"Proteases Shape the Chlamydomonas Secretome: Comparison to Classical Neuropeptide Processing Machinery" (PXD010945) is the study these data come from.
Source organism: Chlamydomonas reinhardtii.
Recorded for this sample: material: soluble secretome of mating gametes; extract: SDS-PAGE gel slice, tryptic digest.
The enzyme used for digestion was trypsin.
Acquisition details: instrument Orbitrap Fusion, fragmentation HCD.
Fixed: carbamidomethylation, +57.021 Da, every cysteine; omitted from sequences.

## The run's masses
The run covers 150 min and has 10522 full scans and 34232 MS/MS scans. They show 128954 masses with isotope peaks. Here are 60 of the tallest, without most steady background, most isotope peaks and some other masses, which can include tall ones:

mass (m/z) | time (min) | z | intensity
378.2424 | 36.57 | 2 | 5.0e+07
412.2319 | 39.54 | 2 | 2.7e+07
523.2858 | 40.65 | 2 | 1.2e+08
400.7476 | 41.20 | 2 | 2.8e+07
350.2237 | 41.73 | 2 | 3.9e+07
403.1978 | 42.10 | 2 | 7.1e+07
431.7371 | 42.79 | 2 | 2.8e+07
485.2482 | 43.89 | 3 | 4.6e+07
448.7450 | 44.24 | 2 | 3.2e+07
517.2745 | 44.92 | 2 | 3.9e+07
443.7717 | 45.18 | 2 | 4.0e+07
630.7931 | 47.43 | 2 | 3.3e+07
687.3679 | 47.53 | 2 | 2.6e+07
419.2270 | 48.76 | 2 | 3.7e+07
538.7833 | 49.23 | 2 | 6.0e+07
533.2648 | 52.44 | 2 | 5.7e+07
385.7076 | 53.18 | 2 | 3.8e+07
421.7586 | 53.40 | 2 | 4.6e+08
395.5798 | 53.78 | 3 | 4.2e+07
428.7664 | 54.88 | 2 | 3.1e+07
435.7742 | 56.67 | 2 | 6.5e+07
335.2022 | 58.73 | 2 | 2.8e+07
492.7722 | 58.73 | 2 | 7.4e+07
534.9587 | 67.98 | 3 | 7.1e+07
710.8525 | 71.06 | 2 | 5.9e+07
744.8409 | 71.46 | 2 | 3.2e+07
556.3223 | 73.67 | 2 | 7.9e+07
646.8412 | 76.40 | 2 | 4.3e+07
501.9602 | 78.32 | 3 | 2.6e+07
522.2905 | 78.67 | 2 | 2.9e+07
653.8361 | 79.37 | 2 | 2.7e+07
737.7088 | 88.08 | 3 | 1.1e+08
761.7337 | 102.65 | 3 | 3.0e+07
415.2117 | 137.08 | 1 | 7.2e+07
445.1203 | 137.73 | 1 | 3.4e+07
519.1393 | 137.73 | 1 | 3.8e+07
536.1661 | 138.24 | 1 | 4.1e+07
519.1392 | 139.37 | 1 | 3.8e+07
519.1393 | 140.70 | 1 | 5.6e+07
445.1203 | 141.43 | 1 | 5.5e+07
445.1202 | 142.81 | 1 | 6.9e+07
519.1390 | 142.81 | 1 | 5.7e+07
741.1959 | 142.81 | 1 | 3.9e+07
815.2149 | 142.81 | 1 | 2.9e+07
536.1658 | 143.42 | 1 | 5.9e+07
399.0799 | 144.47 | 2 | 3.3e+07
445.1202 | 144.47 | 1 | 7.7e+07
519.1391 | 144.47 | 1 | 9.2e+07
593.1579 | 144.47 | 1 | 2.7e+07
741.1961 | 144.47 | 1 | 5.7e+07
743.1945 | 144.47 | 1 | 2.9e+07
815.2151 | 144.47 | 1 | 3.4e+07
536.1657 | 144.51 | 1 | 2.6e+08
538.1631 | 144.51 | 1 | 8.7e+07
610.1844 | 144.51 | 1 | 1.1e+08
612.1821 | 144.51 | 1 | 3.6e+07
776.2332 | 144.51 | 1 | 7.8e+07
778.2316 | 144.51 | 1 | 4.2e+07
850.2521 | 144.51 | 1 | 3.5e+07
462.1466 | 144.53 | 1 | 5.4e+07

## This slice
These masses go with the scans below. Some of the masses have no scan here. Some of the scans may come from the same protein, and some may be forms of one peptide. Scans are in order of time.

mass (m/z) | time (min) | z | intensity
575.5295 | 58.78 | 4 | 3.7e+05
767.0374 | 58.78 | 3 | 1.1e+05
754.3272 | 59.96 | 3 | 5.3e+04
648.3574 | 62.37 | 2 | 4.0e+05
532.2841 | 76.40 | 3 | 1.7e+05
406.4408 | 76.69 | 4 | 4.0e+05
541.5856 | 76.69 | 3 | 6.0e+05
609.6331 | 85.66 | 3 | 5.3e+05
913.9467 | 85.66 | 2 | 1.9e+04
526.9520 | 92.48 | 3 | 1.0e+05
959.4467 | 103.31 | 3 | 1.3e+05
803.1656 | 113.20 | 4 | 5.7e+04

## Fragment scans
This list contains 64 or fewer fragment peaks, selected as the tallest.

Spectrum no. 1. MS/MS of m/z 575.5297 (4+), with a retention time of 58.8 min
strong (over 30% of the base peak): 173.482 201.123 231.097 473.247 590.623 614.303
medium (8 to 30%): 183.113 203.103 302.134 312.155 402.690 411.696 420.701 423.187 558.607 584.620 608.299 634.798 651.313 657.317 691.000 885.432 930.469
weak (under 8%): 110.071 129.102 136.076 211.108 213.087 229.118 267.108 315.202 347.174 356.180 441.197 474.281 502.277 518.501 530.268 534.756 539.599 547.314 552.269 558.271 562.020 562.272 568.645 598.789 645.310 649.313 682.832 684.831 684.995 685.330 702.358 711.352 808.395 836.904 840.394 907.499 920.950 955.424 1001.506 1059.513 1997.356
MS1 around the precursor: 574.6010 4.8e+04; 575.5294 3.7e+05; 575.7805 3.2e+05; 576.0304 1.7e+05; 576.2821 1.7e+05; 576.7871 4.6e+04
Ranked matches:
1. EVTEAPGPHLAEIDEHTPNSR (confident)
Fragment assignments:
immonium H: 110.071
a2: 201.123
TE-CO internal: 203.103
b2-H2O: 211.108
TE-H2O internal: 213.087
b2: 229.118
TE internal: 231.097
EH internal: 267.108
TEA internal: 302.134
b3-H2O: 312.155
y6-H2O²⁺: 347.174
y6²⁺: 356.180
y7-H2O²⁺: 411.696
y7²⁺: 420.701
b4-H2O: 441.197
y4: 473.247
PGPHL internal: 502.277
y19⁴⁺: 518.501
y9²⁺: 534.756
y15³⁺: 558.271
y16³⁺: 590.623
y17³⁺: 614.303
y11²⁺: 634.798
y18³⁺: 657.317
y19³⁺: 691.000
y6: 711.352
y14²⁺: 808.395
y15²⁺: 836.904
y7: 840.394
y16²⁺: 885.432
y17²⁺: 920.950
y8: 955.424

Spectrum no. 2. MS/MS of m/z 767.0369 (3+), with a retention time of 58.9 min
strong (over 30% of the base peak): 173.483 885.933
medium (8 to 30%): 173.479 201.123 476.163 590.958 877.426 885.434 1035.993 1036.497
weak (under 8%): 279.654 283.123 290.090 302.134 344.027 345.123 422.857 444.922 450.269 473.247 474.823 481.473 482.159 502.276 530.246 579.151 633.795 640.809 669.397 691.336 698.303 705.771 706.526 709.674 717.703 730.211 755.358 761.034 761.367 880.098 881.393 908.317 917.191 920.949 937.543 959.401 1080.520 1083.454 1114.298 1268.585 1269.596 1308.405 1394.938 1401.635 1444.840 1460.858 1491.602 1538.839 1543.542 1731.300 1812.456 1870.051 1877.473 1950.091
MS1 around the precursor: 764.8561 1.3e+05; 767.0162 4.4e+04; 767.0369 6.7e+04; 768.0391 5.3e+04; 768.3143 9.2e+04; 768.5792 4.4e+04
The same neutral mass as scan 1, in a different charge state and at about the same time. Shared peaks include that scan's y4, y16²⁺ and y17²⁺.
Ranked matches:
1. EVTEAPGPHLAEIDEHTPNSR (probable)
Fragment assignments:
a2: 201.123
y4: 473.247
b5: 530.246
y12²⁺: 691.336
prec-H2O³⁺: 761.034
prec-NH3³⁺: 761.367
y16²⁺: 885.434
y16²⁺ iso1: 885.933
y17²⁺: 920.949
y19²⁺: 1035.993
y19²⁺ iso1: 1036.497
y11: 1268.585
y11 iso1: 1269.596

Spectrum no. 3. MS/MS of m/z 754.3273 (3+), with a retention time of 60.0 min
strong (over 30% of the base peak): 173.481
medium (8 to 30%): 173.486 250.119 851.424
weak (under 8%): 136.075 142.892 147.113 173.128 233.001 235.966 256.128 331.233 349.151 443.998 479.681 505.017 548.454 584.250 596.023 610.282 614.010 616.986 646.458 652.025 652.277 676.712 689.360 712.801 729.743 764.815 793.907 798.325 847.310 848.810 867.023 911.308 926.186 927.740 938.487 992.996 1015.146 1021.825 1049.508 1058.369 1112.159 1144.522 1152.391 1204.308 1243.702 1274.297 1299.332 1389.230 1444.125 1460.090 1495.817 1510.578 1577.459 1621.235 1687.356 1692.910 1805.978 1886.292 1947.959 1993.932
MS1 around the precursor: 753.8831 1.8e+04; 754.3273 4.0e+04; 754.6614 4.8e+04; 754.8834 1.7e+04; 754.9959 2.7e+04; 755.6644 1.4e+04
Ranked matches:
1. NYAGM(ox)VQEDQEEGNDAYALK (probable)
Fragment assignments:
immonium Y: 136.075
y1: 147.113
a2: 250.119
y3: 331.233
b3: 349.151
y11-H2O²⁺: 610.282
b6: 652.277
y8: 851.424

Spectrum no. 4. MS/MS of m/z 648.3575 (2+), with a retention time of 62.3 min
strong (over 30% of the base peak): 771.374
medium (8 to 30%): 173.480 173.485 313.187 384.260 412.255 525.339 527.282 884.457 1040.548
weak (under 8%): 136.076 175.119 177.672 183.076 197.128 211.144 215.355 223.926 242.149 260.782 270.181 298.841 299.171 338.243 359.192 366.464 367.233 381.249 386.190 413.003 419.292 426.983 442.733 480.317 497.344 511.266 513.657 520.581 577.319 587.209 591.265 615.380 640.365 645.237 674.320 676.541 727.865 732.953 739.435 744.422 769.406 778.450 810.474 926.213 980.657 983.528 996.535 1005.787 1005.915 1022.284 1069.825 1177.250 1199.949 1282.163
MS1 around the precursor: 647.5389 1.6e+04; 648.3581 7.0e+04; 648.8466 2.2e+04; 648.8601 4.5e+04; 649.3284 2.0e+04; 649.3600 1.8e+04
Ranked matches:
1. AALGVLPGQEAGGR (confident)
Fragment assignments:
y1: 175.119
LP internal: 211.144
ALG internal: 242.149
LGV internal: 270.181
b4: 313.187
GVLP internal: 367.233
a5: 384.260
y8²⁺: 386.190
b5: 412.255
y9²⁺: 442.733
a6: 497.344
b6: 525.339
y12²⁺: 577.319
y7: 674.320
y8: 771.374
y9: 884.457
y10: 983.528
y11: 1040.548
Probable second peptide in the scan: EAVDAAVIPAPDK (2+, m/z 648.35): y3 359.192, y5 527.282, y6 640.365, y7 739.435, b8 769.406, y8 810.474, y10 996.535

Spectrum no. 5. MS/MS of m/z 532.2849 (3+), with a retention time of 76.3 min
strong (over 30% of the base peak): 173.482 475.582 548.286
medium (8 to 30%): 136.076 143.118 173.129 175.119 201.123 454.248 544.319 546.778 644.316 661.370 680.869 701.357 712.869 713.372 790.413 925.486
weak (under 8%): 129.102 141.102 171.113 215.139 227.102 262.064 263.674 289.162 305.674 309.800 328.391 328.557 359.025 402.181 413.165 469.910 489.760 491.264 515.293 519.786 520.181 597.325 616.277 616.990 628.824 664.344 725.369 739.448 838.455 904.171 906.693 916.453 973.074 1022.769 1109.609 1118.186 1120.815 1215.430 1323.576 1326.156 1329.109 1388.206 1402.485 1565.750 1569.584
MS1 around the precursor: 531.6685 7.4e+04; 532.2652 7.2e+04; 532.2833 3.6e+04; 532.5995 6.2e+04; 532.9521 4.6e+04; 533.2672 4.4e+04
Ranked matches:
1. GIPAM(ox)ALSLDNHLAR (confident)
Fragment assignments:
a2: 143.118
b2: 171.113
y1: 175.119
y5²⁺: 305.674
y13³⁺: 475.582
y9²⁺: 519.786
y11²⁺: 628.824
y12²⁺: 664.344
y13-CH4SO²⁺: 680.869
y13²⁺: 712.869
y13²⁺ iso1: 713.372
y6: 725.369
y7: 838.455
y8: 925.486
y10: 1109.609
Probable second peptide in the scan: VTGYTGPEELGACLK (3+, m/z 532.26): b2 201.123, y4 491.264, y5 548.286, y6 661.370, y7 790.413

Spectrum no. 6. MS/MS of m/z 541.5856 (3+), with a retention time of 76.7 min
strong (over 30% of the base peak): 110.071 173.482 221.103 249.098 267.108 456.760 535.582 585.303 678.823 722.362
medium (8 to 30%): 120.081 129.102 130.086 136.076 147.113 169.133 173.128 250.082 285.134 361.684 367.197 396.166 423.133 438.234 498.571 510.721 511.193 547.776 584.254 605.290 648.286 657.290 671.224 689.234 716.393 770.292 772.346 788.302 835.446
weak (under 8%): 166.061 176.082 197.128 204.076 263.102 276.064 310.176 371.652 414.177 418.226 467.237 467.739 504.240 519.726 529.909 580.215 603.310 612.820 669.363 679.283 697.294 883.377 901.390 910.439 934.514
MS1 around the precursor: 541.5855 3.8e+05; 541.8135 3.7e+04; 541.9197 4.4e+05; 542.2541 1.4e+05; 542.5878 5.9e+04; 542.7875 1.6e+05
Ranked matches:
1. EHFDCVIHFAGYK (confident)
Fragment assignments:
immonium H: 110.071
immonium F: 120.081
y1-H2O: 129.102
y1-NH3: 130.086
immonium Y: 136.076
y1: 147.113
b2-H2O: 249.098
FD internal: 263.102
b2: 267.108
DC internal: 276.064
HF internal: 285.134
y2: 310.176
y6²⁺: 361.684
y3: 367.197
b3-H2O: 396.166
b3: 414.177
y7²⁺: 418.226
FDC internal: 423.133
y4: 438.234
y12³⁺: 498.571
b8-H2O²⁺: 510.721
b4-H2O: 511.193
b8²⁺: 519.726
prec-H2O³⁺: 535.582
y9²⁺: 547.776
b9-H2O²⁺: 584.254
y5: 585.303
y10²⁺: 605.290
b11-H2O²⁺: 648.286
b11²⁺: 657.290
b5-H2O: 671.224
y11²⁺: 678.823
b5: 689.234
y6: 722.362
b6-H2O: 770.292
b6: 788.302
y7: 835.446
b7-H2O: 883.377
b7: 901.390
y8: 934.514

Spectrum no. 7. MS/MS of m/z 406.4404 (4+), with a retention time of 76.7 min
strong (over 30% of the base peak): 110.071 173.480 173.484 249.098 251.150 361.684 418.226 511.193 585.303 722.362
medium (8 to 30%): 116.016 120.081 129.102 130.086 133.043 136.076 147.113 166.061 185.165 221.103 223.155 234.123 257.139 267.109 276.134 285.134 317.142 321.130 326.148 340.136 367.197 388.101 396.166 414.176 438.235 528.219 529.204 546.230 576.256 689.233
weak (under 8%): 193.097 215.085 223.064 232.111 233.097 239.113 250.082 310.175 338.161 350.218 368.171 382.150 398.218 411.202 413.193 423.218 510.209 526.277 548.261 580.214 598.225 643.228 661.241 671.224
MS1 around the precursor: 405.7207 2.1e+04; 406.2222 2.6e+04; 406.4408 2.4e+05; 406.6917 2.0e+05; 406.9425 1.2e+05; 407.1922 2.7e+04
Same neutral mass as scan 6, in a different charge state and at about the same time. The peaks in common include scan 6's y1, y2, y3, y4, y5, y6, y6²⁺ and y7²⁺.
Ranked matches:
1. EHFDCVIHFAGYK (confident)
Fragment assignments:
immonium H: 110.071
immonium F: 120.081
y1-H2O: 129.102
y1-NH3: 130.086
immonium C(cam): 133.043
immonium Y: 136.076
y1: 147.113
IH-CO internal: 223.155
a2: 239.113
b2-H2O: 249.098
IH internal: 251.150
HF-CO internal: 257.139
b2: 267.109
FAG internal: 276.134
HF internal: 285.134
y2: 310.175
VIH internal: 350.218
y6²⁺: 361.684
y3: 367.197
b3-H2O: 396.166
IHF internal: 398.218
HFAG internal: 413.193
b3: 414.176
y7²⁺: 418.226
y4: 438.235
b4-H2O: 511.193
b4: 529.204
y5: 585.303
a5: 661.241
b5-H2O: 671.224
b5: 689.233
y6: 722.362

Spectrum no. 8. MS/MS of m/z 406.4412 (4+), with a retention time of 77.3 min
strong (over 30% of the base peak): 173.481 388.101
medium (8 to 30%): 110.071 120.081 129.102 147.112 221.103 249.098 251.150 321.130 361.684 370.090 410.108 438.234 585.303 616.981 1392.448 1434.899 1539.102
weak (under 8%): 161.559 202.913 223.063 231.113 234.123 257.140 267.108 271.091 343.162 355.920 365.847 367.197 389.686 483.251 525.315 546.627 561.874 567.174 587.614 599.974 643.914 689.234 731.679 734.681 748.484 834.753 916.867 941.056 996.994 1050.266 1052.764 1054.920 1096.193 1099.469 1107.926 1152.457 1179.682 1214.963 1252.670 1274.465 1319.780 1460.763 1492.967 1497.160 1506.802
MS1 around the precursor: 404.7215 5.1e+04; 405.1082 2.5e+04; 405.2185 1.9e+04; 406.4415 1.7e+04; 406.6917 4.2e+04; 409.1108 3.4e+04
Same neutral mass as scan 6, in a different charge state. Shared peaks include scan 6's b2, b5, y1, y3, y4, y5 and y6²⁺.
Ranked matches:
1. EHFDCVIHFAGYK (confident)
Fragment assignments:
immonium H: 110.071
immonium F: 120.081
y1-H2O: 129.102
y1: 147.112
b2-H2O: 249.098
b2: 267.108
y6²⁺: 361.684
y3: 367.197
y4: 438.234
y5: 585.303
b5: 689.234

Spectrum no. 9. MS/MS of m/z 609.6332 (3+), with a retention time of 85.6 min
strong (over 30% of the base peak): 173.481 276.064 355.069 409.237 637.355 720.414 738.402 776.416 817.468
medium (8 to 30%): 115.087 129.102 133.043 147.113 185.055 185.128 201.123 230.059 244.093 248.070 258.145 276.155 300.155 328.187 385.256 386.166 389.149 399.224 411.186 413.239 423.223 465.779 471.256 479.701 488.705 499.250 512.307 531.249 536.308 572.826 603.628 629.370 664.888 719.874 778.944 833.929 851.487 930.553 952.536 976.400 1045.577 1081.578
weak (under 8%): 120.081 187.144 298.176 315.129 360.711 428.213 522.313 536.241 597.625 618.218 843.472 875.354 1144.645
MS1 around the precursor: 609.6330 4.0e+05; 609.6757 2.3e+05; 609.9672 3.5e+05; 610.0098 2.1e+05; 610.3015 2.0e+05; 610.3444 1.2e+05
Ranked matches:
1. CDINDKETLTTIFEK (confident)
Fragment assignments:
immonium F: 120.081
y1-H2O: 129.102
a1: 133.043
y1: 147.113
a2: 248.070
y2-H2O: 258.145
b2: 276.064
y2: 276.155
b3: 389.149
y3: 423.223
INDK internal: 471.256
b8-H2O²⁺: 479.701
b8²⁺: 488.705
b9-H2O²⁺: 536.241
y4: 536.308
prec-H2O³⁺: 603.628
b5: 618.218
y5: 637.355
y12²⁺: 719.874
y6: 738.402
y13²⁺: 776.416
y14²⁺: 833.929
y7: 851.487
b7: 875.354
y8: 952.536
b8: 976.400
y9: 1081.578
Probable second peptide in the scan: AAQDIALVDLPPTHPIR (3+, m/z 609.68): y3 385.256, b4 386.166, b5 499.250, y4 522.313, y6 720.414, y7 817.468, y8 930.553, y9 1045.577, y10 1144.645

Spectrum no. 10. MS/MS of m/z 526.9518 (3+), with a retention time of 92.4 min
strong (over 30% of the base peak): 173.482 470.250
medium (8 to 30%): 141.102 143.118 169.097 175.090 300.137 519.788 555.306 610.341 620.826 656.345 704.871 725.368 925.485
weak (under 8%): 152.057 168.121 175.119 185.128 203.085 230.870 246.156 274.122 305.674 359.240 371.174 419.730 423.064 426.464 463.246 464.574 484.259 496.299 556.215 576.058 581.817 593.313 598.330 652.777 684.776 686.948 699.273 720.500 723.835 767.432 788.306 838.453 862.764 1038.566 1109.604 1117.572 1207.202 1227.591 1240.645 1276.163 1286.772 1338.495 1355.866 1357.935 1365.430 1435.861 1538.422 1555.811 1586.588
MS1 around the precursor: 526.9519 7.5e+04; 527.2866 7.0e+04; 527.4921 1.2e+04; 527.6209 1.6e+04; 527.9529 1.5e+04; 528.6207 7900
Against scan 5, the neutral mass is about 16.00 Da lighter. Recurring here: that scan's y1, y5²⁺, y6, y7, y8, y9²⁺ and y10. Moved by the same mass, divided by the ion's charge: that scan's y11²⁺ to 620.826, y12²⁺ to 656.345, y13²⁺ to 704.871, y13³⁺ to 470.250.
Ranked matches:
1. GIPAMALSLDNHLAR (confident)
Fragment assignments:
PA-CO internal: 141.102
a2: 143.118
PA internal: 169.097
AM-CO internal: 175.090
y1: 175.119
AL internal: 185.128
AM internal: 203.085
y2: 246.156
AMA internal: 274.122
PAM internal: 300.137
y5²⁺: 305.674
y3: 359.240
PAMA internal: 371.174
y7²⁺: 419.730
y8²⁺: 463.246
y13³⁺: 470.250
PAMAL internal: 484.259
y4: 496.299
y9²⁺: 519.788
y10²⁺: 555.306
y5-NH3: 593.313
y5: 610.341
y11²⁺: 620.826
y12²⁺: 656.345
y13²⁺: 704.871
y6: 725.368
y7: 838.453
y8: 925.485
y9: 1038.566
y10: 1109.604
y11: 1240.645

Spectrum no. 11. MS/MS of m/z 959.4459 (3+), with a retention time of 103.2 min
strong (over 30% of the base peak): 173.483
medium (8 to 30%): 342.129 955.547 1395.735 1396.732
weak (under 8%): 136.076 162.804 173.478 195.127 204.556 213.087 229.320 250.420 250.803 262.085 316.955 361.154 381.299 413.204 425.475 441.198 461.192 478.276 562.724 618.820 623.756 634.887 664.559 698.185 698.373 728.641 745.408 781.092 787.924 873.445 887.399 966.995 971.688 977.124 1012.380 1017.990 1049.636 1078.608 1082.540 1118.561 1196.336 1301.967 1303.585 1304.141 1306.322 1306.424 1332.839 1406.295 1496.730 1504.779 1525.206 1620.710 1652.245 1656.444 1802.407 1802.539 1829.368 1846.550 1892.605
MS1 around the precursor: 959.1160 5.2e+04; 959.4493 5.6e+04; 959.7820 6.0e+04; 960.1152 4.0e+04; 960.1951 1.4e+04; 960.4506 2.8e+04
Ranked matches:
1. NM(ox)VFSSSCTVYGMPDEVPITESAPLK via the M+1 peak (possible)
Fragment assignments:
immonium Y: 136.076
b2: 262.085
b3: 361.154
y9²⁺: 478.276
y13²⁺: 698.373
y7: 745.408
y9: 955.547
b9-H2O: 1012.380
y13: 1395.735
y13 iso1: 1396.732

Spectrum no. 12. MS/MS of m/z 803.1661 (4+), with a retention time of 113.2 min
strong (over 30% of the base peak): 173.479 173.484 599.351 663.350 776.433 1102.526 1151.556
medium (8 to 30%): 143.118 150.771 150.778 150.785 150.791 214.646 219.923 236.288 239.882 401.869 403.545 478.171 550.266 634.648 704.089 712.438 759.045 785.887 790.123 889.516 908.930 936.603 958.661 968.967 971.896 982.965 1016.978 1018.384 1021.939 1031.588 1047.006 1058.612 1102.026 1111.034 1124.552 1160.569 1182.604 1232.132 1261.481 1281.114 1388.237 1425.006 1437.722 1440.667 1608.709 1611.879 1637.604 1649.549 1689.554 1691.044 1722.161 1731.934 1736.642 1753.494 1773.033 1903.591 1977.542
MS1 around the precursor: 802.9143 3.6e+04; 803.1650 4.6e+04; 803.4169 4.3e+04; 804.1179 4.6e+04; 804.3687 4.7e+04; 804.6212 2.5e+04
Ranked matches:
1. AVGESVDKPLEYYHNNFVGTVILLEVM(ox)R via the M+1 peak (possible)
Fragment assignments:
a2: 143.118
y4: 550.266
y5-CH4SO: 599.351
y5: 663.350
y6-CH4SO: 712.438
y6: 776.433
b14-H2O²⁺: 785.887
y7: 889.516
b16²⁺: 908.930
b20-H2O²⁺: 1102.026
b20-NH3²⁺: 1102.526
b20²⁺: 1111.034
b21-H2O²⁺: 1151.556
b21²⁺: 1160.569

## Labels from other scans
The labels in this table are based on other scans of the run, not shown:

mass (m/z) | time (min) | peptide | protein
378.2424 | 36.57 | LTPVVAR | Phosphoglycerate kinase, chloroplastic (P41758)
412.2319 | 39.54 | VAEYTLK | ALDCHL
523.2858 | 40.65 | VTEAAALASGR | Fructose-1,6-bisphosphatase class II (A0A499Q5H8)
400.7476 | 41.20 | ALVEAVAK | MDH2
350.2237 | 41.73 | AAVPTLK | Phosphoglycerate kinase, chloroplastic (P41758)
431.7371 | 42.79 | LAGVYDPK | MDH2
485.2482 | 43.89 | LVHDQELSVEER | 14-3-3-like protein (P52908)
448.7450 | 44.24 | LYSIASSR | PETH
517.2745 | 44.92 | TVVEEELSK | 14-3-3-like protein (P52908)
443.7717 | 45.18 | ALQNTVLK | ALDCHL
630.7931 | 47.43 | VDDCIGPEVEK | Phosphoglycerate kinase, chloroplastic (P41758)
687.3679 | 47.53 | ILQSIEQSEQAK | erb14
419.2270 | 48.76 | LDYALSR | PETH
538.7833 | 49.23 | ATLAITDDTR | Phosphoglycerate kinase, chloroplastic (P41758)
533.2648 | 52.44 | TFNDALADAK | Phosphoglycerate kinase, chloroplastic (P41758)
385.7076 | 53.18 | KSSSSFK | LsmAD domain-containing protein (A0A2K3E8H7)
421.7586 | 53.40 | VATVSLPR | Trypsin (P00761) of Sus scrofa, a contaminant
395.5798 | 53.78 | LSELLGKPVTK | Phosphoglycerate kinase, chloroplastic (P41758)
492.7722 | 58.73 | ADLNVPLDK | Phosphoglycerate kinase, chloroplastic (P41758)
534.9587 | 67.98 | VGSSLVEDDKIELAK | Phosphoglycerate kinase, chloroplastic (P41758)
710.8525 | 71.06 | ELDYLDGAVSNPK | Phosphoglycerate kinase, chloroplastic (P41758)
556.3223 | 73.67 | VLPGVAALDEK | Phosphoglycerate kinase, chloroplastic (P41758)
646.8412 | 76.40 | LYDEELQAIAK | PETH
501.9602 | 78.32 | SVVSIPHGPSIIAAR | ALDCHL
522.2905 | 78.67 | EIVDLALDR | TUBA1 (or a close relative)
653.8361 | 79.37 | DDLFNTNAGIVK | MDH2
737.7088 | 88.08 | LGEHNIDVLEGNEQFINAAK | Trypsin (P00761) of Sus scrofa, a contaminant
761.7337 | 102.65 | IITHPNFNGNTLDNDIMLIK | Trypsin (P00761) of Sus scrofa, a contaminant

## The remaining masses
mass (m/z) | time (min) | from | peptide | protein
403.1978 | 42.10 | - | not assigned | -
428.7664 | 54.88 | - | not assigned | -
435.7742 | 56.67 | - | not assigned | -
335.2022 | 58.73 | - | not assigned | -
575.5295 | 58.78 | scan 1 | EVTEAPGPHLAEIDEHTPNSR | Survival protein SurE-like phosphatase/nucleotidase domain-containing protein (A8IGE2)
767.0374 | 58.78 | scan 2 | EVTEAPGPHLAEIDEHTPNSR | Survival protein SurE-like phosphatase/nucleotidase domain-containing protein (A8IGE2)
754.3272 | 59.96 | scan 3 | NYAGM(ox)VQEDQEEGNDAYALK | Survival protein SurE-like phosphatase/nucleotidase domain-containing protein (A8IGE2)
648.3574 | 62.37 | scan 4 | AALGVLPGQEAGGR | Survival protein SurE-like phosphatase/nucleotidase domain-containing protein (A8IGE2)
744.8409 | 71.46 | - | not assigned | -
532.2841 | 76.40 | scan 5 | GIPAM(ox)ALSLDNHLAR | Survival protein SurE-like phosphatase/nucleotidase domain-containing protein (A8IGE2)
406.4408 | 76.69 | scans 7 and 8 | EHFDCVIHFAGYK | UDP-glucose 4-epimerase (A8J9S9)
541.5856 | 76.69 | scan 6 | EHFDCVIHFAGYK | UDP-glucose 4-epimerase (A8J9S9)
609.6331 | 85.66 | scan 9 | CDINDKETLTTIFEK | UDP-glucose 4-epimerase (A8J9S9)
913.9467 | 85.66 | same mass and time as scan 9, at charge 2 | CDINDKETLTTIFEK | UDP-glucose 4-epimerase (A8J9S9)
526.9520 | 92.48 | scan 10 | GIPAMALSLDNHLAR | Survival protein SurE-like phosphatase/nucleotidase domain-containing protein (A8IGE2)
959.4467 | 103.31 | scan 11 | NM(ox)VFSSSCTVYGMPDEVPITESAPLK via the M+1 peak (uncertain) | UDP-glucose 4-epimerase (A8J9S9), if the peptide is right
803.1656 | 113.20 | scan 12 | AVGESVDKPLEYYHNNFVGTVILLEVM(ox)R via the M+1 peak (uncertain) | UDP-glucose 4-epimerase (A8J9S9), if the peptide is right
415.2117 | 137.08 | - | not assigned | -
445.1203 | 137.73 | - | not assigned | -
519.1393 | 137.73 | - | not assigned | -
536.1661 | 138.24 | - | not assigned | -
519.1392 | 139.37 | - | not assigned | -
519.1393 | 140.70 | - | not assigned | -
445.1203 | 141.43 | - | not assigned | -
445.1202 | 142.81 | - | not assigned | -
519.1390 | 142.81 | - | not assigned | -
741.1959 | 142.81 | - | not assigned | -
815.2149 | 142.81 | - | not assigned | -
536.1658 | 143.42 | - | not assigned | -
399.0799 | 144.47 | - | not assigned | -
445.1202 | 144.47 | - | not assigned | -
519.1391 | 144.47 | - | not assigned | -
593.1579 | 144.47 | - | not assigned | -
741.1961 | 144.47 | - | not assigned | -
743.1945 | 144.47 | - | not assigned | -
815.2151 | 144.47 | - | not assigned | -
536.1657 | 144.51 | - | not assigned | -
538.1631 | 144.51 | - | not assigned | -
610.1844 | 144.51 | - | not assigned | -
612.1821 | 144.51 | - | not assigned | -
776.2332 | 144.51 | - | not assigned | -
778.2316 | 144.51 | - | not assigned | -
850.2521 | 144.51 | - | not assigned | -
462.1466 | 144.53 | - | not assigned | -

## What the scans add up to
- Scans 1, 2, 3, 4, 5 and 10: 4 peptides of Survival protein SurE-like phosphatase/nucleotidase domain-containing protein (CHLRE_10g436500v5, A8IGE2). These scans cover residues 129-143, 161-174, 216-236 and 240-259 of its 311 residues.
- Scans 6, 7, 8 and 9: 2 peptides of UDP-glucose 4-epimerase (CHLRE_04g214502v5, A8J9S9). These scans cover residues 65-92 of its 349 residues. Scans 11 and 12 may belong here too.